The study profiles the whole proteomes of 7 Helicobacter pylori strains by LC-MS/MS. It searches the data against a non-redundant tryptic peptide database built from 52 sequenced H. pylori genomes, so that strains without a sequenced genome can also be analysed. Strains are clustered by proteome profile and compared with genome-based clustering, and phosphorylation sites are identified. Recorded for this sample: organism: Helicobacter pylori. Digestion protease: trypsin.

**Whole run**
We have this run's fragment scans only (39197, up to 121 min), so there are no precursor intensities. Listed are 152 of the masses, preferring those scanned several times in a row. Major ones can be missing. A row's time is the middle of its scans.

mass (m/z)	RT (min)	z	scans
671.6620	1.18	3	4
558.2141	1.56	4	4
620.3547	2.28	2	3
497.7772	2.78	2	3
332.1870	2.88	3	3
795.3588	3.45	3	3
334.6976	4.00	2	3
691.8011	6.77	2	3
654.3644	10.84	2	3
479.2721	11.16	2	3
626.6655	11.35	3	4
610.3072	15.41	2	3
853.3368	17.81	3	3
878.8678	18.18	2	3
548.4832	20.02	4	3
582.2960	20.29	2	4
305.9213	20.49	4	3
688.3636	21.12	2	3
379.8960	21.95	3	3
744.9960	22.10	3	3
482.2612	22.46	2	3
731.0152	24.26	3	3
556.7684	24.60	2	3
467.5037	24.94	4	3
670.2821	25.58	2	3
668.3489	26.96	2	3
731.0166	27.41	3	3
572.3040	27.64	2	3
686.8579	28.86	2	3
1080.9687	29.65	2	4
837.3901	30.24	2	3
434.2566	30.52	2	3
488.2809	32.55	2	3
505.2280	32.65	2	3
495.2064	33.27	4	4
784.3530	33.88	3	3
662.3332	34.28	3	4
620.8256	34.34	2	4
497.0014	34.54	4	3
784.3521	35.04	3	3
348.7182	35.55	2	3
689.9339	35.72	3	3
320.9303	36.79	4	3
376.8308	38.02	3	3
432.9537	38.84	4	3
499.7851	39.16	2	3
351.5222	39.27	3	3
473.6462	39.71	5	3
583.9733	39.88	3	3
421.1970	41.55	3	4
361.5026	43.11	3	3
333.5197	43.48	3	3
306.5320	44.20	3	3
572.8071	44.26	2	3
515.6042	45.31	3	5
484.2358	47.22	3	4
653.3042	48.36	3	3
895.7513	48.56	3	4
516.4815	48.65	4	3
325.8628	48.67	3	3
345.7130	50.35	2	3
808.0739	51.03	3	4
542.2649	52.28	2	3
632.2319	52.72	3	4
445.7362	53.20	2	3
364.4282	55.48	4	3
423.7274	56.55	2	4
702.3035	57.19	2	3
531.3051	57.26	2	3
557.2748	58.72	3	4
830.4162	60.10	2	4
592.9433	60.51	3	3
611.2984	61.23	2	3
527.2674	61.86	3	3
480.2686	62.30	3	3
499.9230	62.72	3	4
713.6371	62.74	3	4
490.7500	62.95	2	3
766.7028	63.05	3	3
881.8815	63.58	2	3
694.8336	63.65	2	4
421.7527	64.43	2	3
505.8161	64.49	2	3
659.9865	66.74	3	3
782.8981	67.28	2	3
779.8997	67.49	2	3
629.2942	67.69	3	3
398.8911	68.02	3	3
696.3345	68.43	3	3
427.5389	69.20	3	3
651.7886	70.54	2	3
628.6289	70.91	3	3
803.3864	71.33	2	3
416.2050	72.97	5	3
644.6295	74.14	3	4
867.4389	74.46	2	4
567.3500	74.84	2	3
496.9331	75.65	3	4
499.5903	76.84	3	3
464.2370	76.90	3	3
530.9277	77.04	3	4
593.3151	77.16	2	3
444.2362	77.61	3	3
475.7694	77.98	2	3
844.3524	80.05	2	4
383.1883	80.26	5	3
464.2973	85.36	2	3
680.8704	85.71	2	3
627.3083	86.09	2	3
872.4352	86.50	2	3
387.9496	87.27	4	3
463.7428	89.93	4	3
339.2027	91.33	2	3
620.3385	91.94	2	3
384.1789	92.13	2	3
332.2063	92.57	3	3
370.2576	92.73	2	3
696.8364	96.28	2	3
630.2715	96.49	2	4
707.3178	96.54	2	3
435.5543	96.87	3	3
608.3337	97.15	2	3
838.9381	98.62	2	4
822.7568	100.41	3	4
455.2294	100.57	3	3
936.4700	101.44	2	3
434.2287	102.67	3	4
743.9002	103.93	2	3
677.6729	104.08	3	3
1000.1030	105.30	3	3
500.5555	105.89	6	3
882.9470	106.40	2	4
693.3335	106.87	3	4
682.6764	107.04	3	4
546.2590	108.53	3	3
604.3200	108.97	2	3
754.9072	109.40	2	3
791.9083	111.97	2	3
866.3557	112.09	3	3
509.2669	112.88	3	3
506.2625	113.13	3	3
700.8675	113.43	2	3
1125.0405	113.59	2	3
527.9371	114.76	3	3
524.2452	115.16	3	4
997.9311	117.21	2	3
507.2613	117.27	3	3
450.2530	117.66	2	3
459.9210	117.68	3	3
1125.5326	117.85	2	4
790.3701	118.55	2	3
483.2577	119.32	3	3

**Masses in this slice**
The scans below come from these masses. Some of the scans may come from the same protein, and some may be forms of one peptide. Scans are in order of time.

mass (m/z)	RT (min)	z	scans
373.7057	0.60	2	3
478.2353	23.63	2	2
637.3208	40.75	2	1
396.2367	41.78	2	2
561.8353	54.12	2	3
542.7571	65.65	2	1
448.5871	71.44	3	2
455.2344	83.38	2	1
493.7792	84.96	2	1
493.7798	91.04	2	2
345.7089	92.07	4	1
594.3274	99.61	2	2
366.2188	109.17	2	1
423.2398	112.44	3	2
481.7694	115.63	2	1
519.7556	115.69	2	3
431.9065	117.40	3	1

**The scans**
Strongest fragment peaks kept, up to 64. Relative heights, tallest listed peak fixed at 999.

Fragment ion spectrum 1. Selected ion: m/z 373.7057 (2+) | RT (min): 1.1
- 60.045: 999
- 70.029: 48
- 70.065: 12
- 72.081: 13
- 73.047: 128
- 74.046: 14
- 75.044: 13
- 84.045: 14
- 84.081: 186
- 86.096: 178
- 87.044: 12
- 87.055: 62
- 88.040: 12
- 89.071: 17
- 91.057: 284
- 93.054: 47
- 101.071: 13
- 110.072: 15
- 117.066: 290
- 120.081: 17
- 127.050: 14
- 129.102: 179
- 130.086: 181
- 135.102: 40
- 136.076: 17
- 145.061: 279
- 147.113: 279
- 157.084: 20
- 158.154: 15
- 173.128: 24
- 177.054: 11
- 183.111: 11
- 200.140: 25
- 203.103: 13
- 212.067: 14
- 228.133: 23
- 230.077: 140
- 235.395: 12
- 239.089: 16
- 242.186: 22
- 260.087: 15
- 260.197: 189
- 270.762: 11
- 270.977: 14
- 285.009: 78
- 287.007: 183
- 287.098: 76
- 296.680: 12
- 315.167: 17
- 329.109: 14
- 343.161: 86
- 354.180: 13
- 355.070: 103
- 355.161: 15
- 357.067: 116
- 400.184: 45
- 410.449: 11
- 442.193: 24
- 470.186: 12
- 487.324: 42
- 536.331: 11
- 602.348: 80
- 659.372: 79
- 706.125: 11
Annotated peaks:
y_1 +K: 147.113
y_2 +L: 260.197
y_4 +NI: 487.324
y_5 +D: 602.348
y_6 +G: 659.372
b_2 +SG: 145.061
b_3 +D: 260.087
y_1-H2O: 129.102
y_1-NH3: 130.086
y_2-H2O: 242.186
b_2-H2O: 127.050
b_5-NH3: 470.186
a_1: 60.045
a_2: 117.066
internal NI-CO: 200.140
internal NI: 228.133
internal DN: 230.077
internal GDN: 287.098
internal DNI: 343.161
internal GDNI: 400.184
K-NH3 immonium: 84.081
L/I immonium: 86.096
N immonium: 87.055
D immonium: 88.040
Leading candidate: SGDNILK
Assignment confidence: 0.95

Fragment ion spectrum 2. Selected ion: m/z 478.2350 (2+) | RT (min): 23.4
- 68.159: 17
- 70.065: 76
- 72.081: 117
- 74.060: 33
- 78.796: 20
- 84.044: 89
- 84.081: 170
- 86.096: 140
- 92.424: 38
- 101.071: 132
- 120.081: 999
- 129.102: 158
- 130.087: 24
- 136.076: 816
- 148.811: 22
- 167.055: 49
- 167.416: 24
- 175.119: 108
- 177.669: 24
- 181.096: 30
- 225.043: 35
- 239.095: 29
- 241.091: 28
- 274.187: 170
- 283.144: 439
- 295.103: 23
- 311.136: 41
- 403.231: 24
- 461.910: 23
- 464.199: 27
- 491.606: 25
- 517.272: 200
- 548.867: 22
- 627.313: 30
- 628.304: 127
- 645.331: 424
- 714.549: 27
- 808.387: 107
Annotated peaks:
y_1 +R: 175.119
y_2 +V: 274.187
y_3 +E: 403.231
y_4 +N: 517.272
y_5 +Q: 645.331
y_6 +Y: 808.387
b_2 +FY: 311.136
y_5-NH3: 628.304
a_2: 283.144
V immonium: 72.081
E-H2O immonium: 84.044
Q immonium: 101.071
F immonium: 120.081
Y immonium: 136.076
Leading candidate: FYQNEVR
Assignment confidence: 0.99

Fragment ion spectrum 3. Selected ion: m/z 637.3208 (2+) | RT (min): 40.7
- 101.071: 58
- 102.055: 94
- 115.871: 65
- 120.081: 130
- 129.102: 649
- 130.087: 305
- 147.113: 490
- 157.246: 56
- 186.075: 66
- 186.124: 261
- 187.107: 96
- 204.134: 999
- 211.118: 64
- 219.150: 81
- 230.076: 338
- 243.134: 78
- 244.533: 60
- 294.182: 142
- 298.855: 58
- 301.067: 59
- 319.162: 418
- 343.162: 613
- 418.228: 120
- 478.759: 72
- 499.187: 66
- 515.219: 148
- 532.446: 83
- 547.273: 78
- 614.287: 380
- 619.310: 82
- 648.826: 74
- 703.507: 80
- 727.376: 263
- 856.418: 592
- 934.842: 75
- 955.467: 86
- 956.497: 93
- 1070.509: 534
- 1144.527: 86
Annotated peaks:
y_1 +K: 147.113
y_2 +G: 204.134
y_3 +D: 319.162
y_4 +V: 418.228
y_5 +E: 547.273
b_4: 515.219
b_5 +V: 614.287
b_6 +I: 727.376
b_7 +E: 856.418
b_8 +V: 955.467
b_9 +D: 1070.509
y_1-H2O: 129.102
y_1-NH3: 130.087
y_2-H2O: 186.124
y_2-NH3: 187.107
a_1: 101.071
internal IE: 243.134
E immonium: 102.055
Leading candidate: (+57.02)-ARDDVIEVDGK
Assignment confidence: 0.30
Alternatives: ARDD(+57.02)VIEVDGK (0.20); ARD(+57.02)DVIEVDGK (0.20)
These differ only in where the modification sits.

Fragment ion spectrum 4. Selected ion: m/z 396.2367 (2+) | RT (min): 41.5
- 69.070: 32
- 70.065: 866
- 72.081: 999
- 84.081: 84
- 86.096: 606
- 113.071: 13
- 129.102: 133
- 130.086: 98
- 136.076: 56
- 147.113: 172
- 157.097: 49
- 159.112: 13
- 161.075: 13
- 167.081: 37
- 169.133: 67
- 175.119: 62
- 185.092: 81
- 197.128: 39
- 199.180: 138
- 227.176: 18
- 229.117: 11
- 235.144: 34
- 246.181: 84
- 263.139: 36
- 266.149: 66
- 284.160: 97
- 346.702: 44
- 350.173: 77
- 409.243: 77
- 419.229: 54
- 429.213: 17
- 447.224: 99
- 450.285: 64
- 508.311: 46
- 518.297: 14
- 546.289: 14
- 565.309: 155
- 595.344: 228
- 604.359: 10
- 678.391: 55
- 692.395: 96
Annotated peaks:
y_1 +K: 147.113
y_2 +V: 246.181
y_3 +Y: 409.243
y_4 +V: 508.311
y_5 +S: 595.344
y_6 +P: 692.395
y_6^2: 346.702
b_2 +VP: 197.128
b_3 +S: 284.160
b_5 +VY: 546.289
y_1-H2O: 129.102
y_1-NH3: 130.086
b_3-H2O: 266.149
a_2: 169.133
a_5: 518.297
internal PS-CO: 157.097
internal PS-H2O: 167.081
internal PS: 185.092
internal VY-CO: 235.144
internal VY: 263.139
internal SVY: 350.173
internal PSVY: 447.224
P immonium: 70.065
V immonium: 72.081
K-NH3 immonium: 84.081
Y immonium: 136.076
Leading candidate: VPSVYVK
Assignment confidence: 0.99

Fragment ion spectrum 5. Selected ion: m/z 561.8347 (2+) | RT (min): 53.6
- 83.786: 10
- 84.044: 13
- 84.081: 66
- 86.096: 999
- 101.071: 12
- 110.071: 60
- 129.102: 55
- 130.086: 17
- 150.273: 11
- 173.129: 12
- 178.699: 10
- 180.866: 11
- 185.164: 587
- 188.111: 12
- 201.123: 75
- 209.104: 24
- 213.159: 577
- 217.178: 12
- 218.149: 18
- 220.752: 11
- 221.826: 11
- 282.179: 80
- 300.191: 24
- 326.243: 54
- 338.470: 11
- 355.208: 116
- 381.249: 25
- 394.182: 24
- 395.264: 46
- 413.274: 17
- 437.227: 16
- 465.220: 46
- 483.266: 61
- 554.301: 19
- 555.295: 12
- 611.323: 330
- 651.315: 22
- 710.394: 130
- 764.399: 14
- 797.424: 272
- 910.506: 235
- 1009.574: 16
Annotated peaks:
y_2 +AK: 218.149
y_3 +H: 355.208
y_5 +GA: 483.266
y_6 +A: 554.301
y_7 +G: 611.323
y_8 +V: 710.394
y_9 +S: 797.424
y_10 +I: 910.506
y_11 +V: 1009.574
b_2 +IV: 213.159
b_3 +I: 326.243
b_4 +S: 413.274
y_1-H2O: 129.102
y_1-NH3: 130.086
y_2-NH3: 201.123
b_4-H2O: 395.264
a_2: 185.164
internal AH: 209.104
internal VIS-H2O: 282.179
internal VIS: 300.191
K-NH3 immonium: 84.081
L/I immonium: 86.096
H immonium: 110.071
Leading candidate: IVISVGAGAHAK
Assignment confidence: 0.99

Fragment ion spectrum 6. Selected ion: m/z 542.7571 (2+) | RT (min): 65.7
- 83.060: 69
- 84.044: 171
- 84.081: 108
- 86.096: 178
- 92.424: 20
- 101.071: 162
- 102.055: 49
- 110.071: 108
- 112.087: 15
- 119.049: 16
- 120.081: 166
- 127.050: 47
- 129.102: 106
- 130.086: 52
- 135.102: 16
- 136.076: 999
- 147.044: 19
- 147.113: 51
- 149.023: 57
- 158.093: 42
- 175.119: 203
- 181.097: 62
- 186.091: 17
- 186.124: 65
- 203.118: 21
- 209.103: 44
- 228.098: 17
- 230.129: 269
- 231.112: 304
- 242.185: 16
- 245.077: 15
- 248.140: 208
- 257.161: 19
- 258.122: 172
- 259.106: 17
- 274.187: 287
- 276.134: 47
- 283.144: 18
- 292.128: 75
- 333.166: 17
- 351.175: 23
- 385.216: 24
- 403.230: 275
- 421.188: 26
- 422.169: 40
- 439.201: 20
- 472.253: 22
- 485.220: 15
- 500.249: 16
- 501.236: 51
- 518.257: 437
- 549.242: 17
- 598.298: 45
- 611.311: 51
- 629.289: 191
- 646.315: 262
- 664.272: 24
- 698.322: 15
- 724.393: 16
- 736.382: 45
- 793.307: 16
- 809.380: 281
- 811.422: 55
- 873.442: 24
Annotated peaks:
y_1 +R: 175.119
y_2 +V: 274.187
y_3 +E: 403.230
y_4 +D: 518.257
y_5 +Q: 646.315
y_6 +Y: 809.380
b_2 +QF: 276.134
b_3 +Y: 439.201
y_1-NH3: 158.093
y_2-NH3: 257.161
y_3-H2O: 385.216
y_4-H2O: 500.249
y_4-NH3: 501.236
y_5-NH3: 629.289
b_2-H2O: 258.122
b_2-NH3: 259.106
b_3-H2O: 421.188
b_3-NH3: 422.169
b_4-H2O: 549.242
b_5-H2O: 664.272
b_6-H2O: 793.307
a_1: 101.071
a_2: 248.140
internal DE: 245.077
internal YQ: 292.128
E-H2O immonium: 84.044
E immonium: 102.055
R-NH3 immonium: 112.087
F immonium: 120.081
Y immonium: 136.076
Leading candidate: QFYQDEVR
Assignment confidence: 0.99

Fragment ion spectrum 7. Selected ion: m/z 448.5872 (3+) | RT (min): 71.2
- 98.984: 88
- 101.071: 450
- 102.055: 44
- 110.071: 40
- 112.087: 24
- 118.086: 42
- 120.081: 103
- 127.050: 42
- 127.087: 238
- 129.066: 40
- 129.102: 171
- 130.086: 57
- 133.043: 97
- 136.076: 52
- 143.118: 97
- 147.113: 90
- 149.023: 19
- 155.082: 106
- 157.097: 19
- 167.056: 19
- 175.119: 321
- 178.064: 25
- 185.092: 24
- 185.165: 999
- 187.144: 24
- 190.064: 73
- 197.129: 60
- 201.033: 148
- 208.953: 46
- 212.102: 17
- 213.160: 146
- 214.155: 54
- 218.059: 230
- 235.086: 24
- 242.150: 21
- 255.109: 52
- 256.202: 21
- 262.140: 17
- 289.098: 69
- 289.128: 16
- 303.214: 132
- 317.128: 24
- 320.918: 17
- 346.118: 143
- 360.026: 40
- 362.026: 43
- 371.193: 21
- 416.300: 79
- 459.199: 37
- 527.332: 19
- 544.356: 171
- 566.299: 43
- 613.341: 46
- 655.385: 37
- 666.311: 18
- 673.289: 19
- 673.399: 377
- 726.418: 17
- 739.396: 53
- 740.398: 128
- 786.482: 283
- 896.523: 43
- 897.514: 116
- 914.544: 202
Annotated peaks:
y_1 +R: 175.119
y_2 +K: 303.214
y_3 +I: 416.300
y_4 +Q: 544.356
y_5 +E: 673.399
y_6 +I: 786.482
y_7 +Q: 914.544
y_9^2 +GC(+57.02): 566.299
b_2 +LV: 213.160
y_4-NH3: 527.332
y_5-H2O: 655.385
y_7-H2O: 896.523
y_7-NH3: 897.514
a_2: 185.165
internal VG-CO: 129.102
internal VG: 157.097
internal GC(+57.02)-CO: 190.064
internal QI-CO: 214.155
internal GC(+57.02): 218.059
internal QI: 242.150
internal C(+57.02)Q: 289.098
internal VGC(+57.02): 317.128
internal GC(+57.02)Q: 346.118
internal QIE: 371.193
internal GC(+57.02)QI: 459.199
Q immonium: 101.071
E immonium: 102.055
R-NH3 immonium: 112.087
C(cam) immonium: 133.043
Leading candidate: LVGC(+57.02)QIEQIKR
Assignment confidence: 0.99

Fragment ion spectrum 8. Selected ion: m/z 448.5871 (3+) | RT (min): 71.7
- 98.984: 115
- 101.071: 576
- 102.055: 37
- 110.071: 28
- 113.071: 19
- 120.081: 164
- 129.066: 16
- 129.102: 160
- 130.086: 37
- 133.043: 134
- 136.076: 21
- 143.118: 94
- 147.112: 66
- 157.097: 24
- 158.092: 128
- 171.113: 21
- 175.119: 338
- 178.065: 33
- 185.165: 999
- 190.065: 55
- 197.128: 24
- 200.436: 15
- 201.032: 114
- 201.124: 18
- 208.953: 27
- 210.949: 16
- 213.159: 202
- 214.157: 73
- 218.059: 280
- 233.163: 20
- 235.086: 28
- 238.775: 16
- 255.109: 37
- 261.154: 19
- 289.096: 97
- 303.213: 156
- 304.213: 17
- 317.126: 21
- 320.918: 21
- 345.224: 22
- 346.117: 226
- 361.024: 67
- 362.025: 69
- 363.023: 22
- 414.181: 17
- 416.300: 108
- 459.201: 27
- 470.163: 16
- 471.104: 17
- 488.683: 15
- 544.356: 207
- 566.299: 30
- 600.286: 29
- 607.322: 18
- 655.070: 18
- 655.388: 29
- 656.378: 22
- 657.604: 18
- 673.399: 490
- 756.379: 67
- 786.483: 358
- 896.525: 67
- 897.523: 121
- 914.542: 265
Same precursor as scan 7. Recurring here: that scan's y_1, y_2, y_3, y_4, y_5, y_6, y_7 and y_9^2.
Annotated peaks:
y_1 +R: 175.119
y_2 +K: 303.213
y_3 +I: 416.300
y_4 +Q: 544.356
y_5 +E: 673.399
y_6 +I: 786.483
y_7 +Q: 914.542
y_9^2 +GC(+57.02): 566.299
b_2 +LV: 213.159
y_1-NH3: 158.092
y_5-H2O: 655.388
y_5-NH3: 656.378
y_7-H2O: 896.525
y_10-NH3^2: 607.322
a_2: 185.165
internal VG-CO: 129.102
internal VG: 157.097
internal GC(+57.02)-CO: 190.065
internal GC(+57.02): 218.059
internal C(+57.02)Q: 289.096
internal VGC(+57.02): 317.126
internal GC(+57.02)Q: 346.117
internal GC(+57.02)QI: 459.201
Q immonium: 101.071
E immonium: 102.055
C(cam) immonium: 133.043
Leading candidate: LVGC(+57.02)QIEQIKR
Assignment confidence: 0.99

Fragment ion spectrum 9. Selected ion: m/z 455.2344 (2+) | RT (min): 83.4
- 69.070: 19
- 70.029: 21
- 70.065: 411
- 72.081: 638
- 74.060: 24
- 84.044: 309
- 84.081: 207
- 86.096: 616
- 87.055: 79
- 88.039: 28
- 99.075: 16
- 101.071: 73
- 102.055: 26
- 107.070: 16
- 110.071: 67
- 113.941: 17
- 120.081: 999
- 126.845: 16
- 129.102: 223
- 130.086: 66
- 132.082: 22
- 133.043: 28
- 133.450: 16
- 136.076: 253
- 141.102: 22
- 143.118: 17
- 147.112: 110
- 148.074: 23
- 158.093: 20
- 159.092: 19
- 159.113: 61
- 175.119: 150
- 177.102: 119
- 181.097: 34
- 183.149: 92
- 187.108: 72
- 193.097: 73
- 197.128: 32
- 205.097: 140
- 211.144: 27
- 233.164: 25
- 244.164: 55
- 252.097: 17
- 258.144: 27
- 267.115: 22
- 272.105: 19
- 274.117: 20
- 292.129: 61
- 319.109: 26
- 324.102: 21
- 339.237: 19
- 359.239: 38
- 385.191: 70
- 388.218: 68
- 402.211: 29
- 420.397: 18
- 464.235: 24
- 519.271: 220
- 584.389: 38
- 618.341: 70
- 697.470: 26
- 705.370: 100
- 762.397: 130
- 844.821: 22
Annotated peaks:
y_1 +R: 175.119
y_3 +AL: 359.239
y_4 +C(+57.02): 519.271
y_5 +V: 618.341
y_6 +S: 705.370
y_7 +G: 762.397
b_2 +FG: 205.097
b_3 +S: 292.129
y_1-NH3: 158.093
b_3-H2O: 274.117
a_2: 177.102
internal SV-CO: 159.113
internal SV: 187.108
V immonium: 72.081
L/I immonium: 86.096
F immonium: 120.081
C(cam) immonium: 133.043
Leading candidate: FGSVC(+57.02)ALR
Assignment confidence: 0.99

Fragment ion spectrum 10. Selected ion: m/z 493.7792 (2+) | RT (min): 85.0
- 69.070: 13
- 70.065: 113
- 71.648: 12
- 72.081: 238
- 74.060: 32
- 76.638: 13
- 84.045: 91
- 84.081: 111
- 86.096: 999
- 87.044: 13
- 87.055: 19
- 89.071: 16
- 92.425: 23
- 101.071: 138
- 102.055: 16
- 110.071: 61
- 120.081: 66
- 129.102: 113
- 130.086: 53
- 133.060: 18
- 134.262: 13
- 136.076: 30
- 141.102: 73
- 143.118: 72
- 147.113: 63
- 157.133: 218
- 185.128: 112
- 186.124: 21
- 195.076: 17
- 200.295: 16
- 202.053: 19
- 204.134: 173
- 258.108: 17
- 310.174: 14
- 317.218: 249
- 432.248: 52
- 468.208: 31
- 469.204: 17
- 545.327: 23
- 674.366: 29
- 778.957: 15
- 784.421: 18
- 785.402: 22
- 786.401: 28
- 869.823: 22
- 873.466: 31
Annotated peaks:
y_1 +K(+57.02): 204.134
y_2 +I: 317.218
y_3 +D: 432.248
y_4 +L: 545.327
y_5 +E: 674.366
y_7 +AQ: 873.466
b_2 +LA: 185.128
y_1-H2O: 186.124
y_6-H2O: 784.421
y_6-NH3: 785.402
a_2: 157.133
internal QE: 258.108
E-H2O immonium: 84.045
L/I immonium: 86.096
Q immonium: 101.071
E immonium: 102.055
Leading candidate: LAQELDIK(+57.02)
Assignment confidence: 0.20
Alternatives: LAQELD(+57.02)IK (0.10)
These differ only in where the modification sits.

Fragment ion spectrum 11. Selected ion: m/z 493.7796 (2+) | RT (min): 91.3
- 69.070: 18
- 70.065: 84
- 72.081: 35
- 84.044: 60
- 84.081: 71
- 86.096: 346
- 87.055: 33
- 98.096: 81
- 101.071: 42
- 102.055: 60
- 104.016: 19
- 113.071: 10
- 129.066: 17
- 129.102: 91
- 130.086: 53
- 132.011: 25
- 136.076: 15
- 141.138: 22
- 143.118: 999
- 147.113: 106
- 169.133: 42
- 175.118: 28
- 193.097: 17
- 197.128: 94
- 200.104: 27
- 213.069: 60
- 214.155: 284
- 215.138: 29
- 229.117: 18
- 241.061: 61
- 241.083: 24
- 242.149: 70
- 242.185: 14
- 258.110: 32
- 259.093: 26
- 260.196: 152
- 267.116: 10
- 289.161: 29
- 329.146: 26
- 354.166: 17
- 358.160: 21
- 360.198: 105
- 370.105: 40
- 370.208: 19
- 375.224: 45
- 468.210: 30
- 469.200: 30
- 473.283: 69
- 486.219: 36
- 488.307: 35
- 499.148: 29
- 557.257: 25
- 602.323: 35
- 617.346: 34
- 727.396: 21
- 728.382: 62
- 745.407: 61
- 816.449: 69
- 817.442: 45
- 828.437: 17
Annotated peaks:
y_1 +K: 147.113
y_2 +I: 260.196
y_3 +D: 375.224
y_4 +L: 488.307
y_5 +E: 617.346
y_6 +Q: 745.407
y_7 +A: 816.449
b_2 +(+57.02)-LA: 242.149
b_3 +Q: 370.208
y_1-H2O: 129.102
y_1-NH3: 130.086
y_2-H2O: 242.185
y_6-H2O: 727.396
y_6-NH3: 728.382
a_1: 143.118
a_2: 214.155
internal AQ: 200.104
internal LD: 229.117
internal QE: 258.110
internal AQE: 329.146
internal ELD: 358.160
internal QELD: 486.219
E-H2O immonium: 84.044
K-NH3 immonium: 84.081
L/I immonium: 86.096
Q immonium: 101.071
E immonium: 102.055
Leading candidate: (+57.02)-LAQELDIK
Assignment confidence: 0.80
Alternatives: (+57.02)-LAQELDLK (0.05)
The sequence fits with Ile and with Leu.

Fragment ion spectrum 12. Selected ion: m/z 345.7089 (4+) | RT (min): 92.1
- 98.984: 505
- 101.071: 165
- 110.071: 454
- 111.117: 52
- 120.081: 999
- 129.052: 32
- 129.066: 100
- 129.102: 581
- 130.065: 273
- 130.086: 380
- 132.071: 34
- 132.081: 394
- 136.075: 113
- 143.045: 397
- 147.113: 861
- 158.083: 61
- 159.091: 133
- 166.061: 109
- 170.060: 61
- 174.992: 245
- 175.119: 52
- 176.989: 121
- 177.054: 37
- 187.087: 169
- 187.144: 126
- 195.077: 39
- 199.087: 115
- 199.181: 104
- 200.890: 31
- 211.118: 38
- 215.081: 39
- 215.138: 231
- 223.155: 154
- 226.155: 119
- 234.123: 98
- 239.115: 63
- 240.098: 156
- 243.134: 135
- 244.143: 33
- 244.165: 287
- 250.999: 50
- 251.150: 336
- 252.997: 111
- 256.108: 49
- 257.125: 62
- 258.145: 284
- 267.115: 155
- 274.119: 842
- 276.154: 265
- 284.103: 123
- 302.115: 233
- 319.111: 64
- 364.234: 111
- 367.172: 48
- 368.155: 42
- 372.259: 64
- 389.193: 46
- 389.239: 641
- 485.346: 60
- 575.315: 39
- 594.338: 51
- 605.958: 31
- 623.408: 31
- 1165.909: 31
Annotated peaks:
y_1 +K: 147.113
y_2 +P: 244.165
y_3 +K: 372.259
y_4 +I: 485.346
b_2 +QQ: 257.125
y_1-H2O: 129.102
y_1-NH3: 130.086
y_2-H2O: 226.155
b_2-H2O: 239.115
b_2-NH3: 240.098
b_3-H2O: 367.172
b_3-NH3: 368.155
a_1: 101.071
internal ILH: 364.234
H immonium: 110.071
F immonium: 120.081
Leading candidate: QQQFILHIKPK
Assignment confidence: 0.99

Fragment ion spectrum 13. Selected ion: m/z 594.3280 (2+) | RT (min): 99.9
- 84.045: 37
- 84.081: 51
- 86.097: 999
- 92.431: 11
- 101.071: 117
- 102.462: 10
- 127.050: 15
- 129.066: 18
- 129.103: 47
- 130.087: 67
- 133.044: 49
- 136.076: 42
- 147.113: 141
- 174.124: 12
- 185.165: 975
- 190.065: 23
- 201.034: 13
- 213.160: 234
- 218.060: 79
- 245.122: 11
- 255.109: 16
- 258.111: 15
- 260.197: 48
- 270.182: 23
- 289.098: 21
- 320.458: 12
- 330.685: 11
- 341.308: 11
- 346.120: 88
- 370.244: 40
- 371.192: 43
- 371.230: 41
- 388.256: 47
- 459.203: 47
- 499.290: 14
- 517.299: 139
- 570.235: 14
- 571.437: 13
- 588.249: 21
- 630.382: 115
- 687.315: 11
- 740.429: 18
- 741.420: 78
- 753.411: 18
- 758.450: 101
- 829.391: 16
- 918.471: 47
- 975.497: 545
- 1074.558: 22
Against scan 8, this peptide measures about 156.10 Da lighter. The peaks in common include scan 8's b_2. Shifted by that mass: scan 8's y_2 to 147.113 (y_1 here), y_3 to 260.197 (y_2 here), y_4 to 388.256 (y_3 here), y_5 to 517.299 (y_4 here), y_6 to 630.382 (y_5 here).
Annotated peaks:
y_1 +K: 147.113
y_2 +I: 260.197
y_3 +Q: 388.256
y_4 +E: 517.299
y_5 +I: 630.382
y_6 +Q: 758.450
y_7 +C(+57.02): 918.471
y_8 +G: 975.497
y_9 +V: 1074.558
b_2 +LV: 213.160
b_3 +G: 270.182
y_1-H2O: 129.103
y_1-NH3: 130.087
y_3-H2O: 370.244
y_3-NH3: 371.230
y_4-H2O: 499.290
y_6-H2O: 740.429
y_6-NH3: 741.420
a_2: 185.165
internal GC(+57.02)-CO: 190.065
internal GC(+57.02): 218.060
internal EQ: 258.111
internal C(+57.02)Q: 289.098
internal GC(+57.02)Q: 346.120
internal QIE: 371.192
internal GC(+57.02)QI: 459.203
E-H2O immonium: 84.045
K-NH3 immonium: 84.081
L/I immonium: 86.097
Q immonium: 101.071
C(cam) immonium: 133.044
Leading candidate: LVGC(+57.02)QIEQIK
Assignment confidence: 0.99

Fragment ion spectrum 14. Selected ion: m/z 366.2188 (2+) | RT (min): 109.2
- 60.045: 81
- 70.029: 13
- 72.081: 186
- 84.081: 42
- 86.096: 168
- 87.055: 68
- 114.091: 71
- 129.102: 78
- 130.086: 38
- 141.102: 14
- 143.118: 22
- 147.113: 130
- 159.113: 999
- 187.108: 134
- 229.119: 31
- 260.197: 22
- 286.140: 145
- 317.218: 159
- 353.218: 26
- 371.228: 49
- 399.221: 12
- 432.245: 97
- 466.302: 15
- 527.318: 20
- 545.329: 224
Annotated peaks:
y_1 +K: 147.113
y_2 +L: 260.197
y_3 +G: 317.218
y_4 +D: 432.245
y_5 +L: 545.329
b_2 +SV: 187.108
y_1-H2O: 129.102
y_1-NH3: 130.086
y_5-H2O: 527.318
a_1: 60.045
a_2: 159.113
internal LD: 229.119
internal LDG: 286.140
internal LDGL: 399.221
V immonium: 72.081
K-NH3 immonium: 84.081
L/I immonium: 86.096
Leading candidate: SVLDGLK
Assignment confidence: 0.99

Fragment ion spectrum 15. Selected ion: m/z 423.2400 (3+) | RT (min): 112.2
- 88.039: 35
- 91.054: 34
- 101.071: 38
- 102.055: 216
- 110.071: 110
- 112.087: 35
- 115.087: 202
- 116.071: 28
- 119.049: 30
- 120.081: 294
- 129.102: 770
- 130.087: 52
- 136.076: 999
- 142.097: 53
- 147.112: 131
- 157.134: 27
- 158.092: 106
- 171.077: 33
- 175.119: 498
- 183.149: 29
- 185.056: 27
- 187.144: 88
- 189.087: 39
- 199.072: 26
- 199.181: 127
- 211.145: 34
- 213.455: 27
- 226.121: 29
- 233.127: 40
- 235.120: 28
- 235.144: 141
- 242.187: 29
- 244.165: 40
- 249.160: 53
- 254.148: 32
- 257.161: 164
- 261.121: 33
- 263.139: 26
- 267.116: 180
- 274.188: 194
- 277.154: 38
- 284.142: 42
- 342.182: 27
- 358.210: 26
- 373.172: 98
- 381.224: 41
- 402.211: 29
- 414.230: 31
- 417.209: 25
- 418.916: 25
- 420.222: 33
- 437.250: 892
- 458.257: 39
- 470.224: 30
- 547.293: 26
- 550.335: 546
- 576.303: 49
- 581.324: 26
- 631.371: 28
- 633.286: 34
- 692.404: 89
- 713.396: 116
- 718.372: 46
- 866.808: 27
Annotated peaks:
y_1 +R: 175.119
y_2 +V: 274.188
y_3 +Y: 437.250
y_4 +L: 550.335
y_5 +Y: 713.396
b_2 +IK: 242.187
b_4 +DT: 458.257
b_6 +PY: 718.372
b_9^2 +LYV: 547.293
y_1-NH3: 158.092
y_2-NH3: 257.161
y_3-NH3: 420.222
internal PY-CO: 233.127
internal YV-CO: 235.144
internal YL-CO: 249.160
internal PY: 261.121
internal YV: 263.139
internal YL: 277.154
D immonium: 88.039
R-NH3 immonium: 112.087
Y immonium: 136.076
Leading candidate: IKDTPYLYVR
Assignment confidence: 0.98

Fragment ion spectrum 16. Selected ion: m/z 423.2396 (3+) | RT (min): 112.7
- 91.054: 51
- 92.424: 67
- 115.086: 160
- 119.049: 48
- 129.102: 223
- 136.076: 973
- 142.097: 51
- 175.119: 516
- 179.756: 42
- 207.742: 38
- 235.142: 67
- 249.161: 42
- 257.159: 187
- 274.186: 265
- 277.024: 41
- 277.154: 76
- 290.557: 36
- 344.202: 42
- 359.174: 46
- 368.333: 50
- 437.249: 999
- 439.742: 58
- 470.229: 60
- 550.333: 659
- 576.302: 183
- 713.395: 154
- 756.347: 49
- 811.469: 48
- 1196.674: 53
Same precursor as scan 15. Shared peaks include scan 15's y_1, y_2, y_3, y_4 and y_5.
Annotated peaks:
y_1 +R: 175.119
y_2 +V: 274.186
y_3 +Y: 437.249
y_4 +L: 550.333
y_5 +Y: 713.395
y_2-NH3: 257.159
internal YL-CO: 249.161
internal YL: 277.154
Y immonium: 136.076
Leading candidate: IKDTPYLYVR
Assignment confidence: 0.98

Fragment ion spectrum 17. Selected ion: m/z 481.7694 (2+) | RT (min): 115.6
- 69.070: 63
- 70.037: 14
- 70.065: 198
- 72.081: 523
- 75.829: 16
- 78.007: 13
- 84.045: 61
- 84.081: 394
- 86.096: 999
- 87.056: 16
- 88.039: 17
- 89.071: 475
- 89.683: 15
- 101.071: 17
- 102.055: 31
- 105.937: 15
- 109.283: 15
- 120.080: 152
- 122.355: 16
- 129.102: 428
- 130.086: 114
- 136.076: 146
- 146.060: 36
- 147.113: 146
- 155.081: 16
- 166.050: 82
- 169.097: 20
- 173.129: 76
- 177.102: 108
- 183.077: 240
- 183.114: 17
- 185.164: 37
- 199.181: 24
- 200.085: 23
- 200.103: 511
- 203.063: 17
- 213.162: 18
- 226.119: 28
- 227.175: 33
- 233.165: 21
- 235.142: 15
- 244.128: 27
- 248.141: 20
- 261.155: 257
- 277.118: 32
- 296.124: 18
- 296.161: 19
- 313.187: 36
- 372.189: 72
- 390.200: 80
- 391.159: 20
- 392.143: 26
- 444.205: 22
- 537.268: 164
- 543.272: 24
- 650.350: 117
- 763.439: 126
Annotated peaks:
y_1 +K: 147.113
y_2 +N: 261.155
y_3 +E: 390.200
y_4 +F: 537.268
y_5 +L: 650.350
y_6 +L: 763.439
b_2 +AQ: 200.103
b_3 +L: 313.187
y_1-H2O: 129.102
y_1-NH3: 130.086
y_2-NH3: 244.128
y_3-H2O: 372.189
b_2-NH3: 183.077
b_3-NH3: 296.161
internal LL-CO: 199.181
internal LL: 227.175
internal FE: 277.118
internal FEN: 391.159
E-H2O immonium: 84.045
K-NH3 immonium: 84.081
L/I immonium: 86.096
N immonium: 87.056
Q immonium: 101.071
E immonium: 102.055
F immonium: 120.080
Leading candidate: AQLLFENK
Assignment confidence: 0.99

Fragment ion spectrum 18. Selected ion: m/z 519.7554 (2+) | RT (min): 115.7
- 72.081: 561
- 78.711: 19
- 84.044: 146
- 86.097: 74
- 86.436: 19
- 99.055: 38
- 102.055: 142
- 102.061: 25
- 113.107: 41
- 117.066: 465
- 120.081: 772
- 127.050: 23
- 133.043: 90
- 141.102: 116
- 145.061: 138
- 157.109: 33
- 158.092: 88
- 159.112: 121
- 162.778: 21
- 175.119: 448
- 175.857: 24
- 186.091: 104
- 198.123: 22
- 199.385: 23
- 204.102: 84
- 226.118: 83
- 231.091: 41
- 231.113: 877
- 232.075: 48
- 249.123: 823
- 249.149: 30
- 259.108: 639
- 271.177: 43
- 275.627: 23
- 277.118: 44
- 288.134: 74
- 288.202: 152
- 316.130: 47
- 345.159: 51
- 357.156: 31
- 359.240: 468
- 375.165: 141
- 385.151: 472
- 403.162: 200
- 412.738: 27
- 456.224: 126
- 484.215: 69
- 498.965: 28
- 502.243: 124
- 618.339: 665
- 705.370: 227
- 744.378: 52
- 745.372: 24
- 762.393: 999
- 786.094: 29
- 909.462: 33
Against scan 9, the neutral mass is about 129.04 Da heavier. Shared peaks include scan 9's y_1, y_3, y_5, y_6 and y_7.
Annotated peaks:
y_1 +R: 175.119
y_2 +L: 288.202
y_3 +A: 359.240
y_5 +VC(+57.02): 618.339
y_6 +S: 705.370
y_7 +G: 762.393
y_8 +F: 909.462
b_2 +EF: 277.118
y_1-H2O: 157.109
y_1-NH3: 158.092
y_2-NH3: 271.177
y_4-NH3: 502.243
y_7-H2O: 744.378
y_7-NH3: 745.372
b_2-H2O: 259.108
b_3-H2O: 316.130
b_4-H2O: 403.162
a_1: 102.055
a_2: 249.123
internal GS-CO: 117.066
internal GS-H2O: 127.050
internal GS: 145.061
internal C(+57.02)A: 232.075
internal C(+57.02)AL: 345.159
V immonium: 72.081
E-H2O immonium: 84.044
L/I immonium: 86.097
F immonium: 120.081
C(cam) immonium: 133.043
Leading candidate: EFGSVC(+57.02)ALR
Assignment confidence: 0.99

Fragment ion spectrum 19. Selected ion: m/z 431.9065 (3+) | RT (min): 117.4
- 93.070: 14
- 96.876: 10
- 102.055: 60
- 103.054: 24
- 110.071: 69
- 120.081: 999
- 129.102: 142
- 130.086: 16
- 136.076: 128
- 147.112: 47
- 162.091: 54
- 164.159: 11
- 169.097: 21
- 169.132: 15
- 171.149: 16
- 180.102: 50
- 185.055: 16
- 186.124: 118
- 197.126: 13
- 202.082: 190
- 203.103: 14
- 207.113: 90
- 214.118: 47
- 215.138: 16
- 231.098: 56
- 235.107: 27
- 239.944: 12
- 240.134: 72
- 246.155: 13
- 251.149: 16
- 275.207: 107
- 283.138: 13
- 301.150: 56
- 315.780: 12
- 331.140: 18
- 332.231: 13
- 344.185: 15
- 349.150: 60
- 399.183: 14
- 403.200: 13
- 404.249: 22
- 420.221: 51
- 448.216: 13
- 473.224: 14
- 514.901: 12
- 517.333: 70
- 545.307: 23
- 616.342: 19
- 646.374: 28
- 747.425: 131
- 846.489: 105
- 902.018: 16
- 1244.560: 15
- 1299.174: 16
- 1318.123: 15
Annotated peaks:
y_1 +K: 147.112
y_2 +K: 275.207
y_3 +E: 404.249
y_4 +I: 517.333
y_5 +E: 646.374
y_6 +T: 747.425
y_7 +V: 846.489
b_2 +FS: 235.107
b_3 +N: 349.150
b_4 +V: 448.216
y_1-H2O: 129.102
y_1-NH3: 130.086
b_3-H2O: 331.140
a_2: 207.113
a_4: 420.221
internal NV-CO: 186.124
internal SN: 202.082
internal TE-CO: 203.103
internal NV: 214.118
internal TE: 231.098
internal SNV-H2O: 283.138
internal SNV: 301.150
internal TEIE: 473.224
E immonium: 102.055
F immonium: 120.081
Leading candidate: FSNVVTEIEKK
Assignment confidence: 0.99

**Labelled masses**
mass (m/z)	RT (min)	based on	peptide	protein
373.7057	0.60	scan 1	SGDNILK	a variant or close relative of PDZ domain-containing protein (A0A7K1NZ75)
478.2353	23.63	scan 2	FYQNEVR	rplE
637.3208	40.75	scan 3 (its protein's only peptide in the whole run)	(+57.02)-ARDDVIEVDGK (only a guess)	infA, if the peptide is right (rests on one peptide)
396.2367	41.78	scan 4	VPSVYVK	PDZ domain-containing protein (A0A7K1NZ75)
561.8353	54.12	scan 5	IVISVGAGAHAK	rplE
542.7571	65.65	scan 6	QFYQDEVR	rplE (or a close relative)
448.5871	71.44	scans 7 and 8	LVGC(+57.02)QIEQIKR	Uncharacterized protein (A0A7G1HNH2)
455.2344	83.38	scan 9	FGSVC(+57.02)ALR	Uncharacterized protein (A0A7G1HNH2)
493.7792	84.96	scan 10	LAQELDIK(+57.02) (only a guess)	rplE, if the peptide is right
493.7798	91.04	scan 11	(+57.02)-LAQELDIK (I or L uncertain)	rplE
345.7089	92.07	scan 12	QQQFILHIKPK	Flagellar protein (A0A2T6V8B6)
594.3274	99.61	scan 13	LVGC(+57.02)QIEQIK	Uncharacterized protein (A0A7G1HNH2)
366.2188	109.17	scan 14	SVLDGLK	PDZ domain-containing protein (A0A7K1NZ75)
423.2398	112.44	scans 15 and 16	IKDTPYLYVR	PDZ domain-containing protein (A0A7K1NZ75)
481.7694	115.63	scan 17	AQLLFENK	Flagellar protein (A0A2T6V8B6)
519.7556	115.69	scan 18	EFGSVC(+57.02)ALR	Uncharacterized protein (A0A7G1HNH2)
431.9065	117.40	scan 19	FSNVVTEIEKK	PDZ domain-containing protein (A0A7K1NZ75)

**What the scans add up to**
- Scans 1, 4, 14, 15, 16 and 19: 5 peptides of PDZ domain-containing protein (F7218_02155, A0A7K1NZ75) or of its close relatives.
- Scans 2, 5, 6 and 11: 4 peptides of Large ribosomal subunit protein uL5 (rplE, Q9ZJS4). These scans cover residues 6-13, 16-23 and 34-45 of its 181 residues. 1 of the peptides could also come from a close relative. Scan 10 may belong here too.
- Scans 7, 8, 9, 13 and 18: 4 peptides of Uncharacterized protein (HPKE_11170, A0A7G1HNH2). These scans cover residues 146-156 and 180-188 of its 188 residues.
- Scans 12 and 17: 2 peptides of Flagellar protein (C2R72_07135, A0A2T6V8B6). These scans cover residues 100-110 and 500-507 of its 801 residues.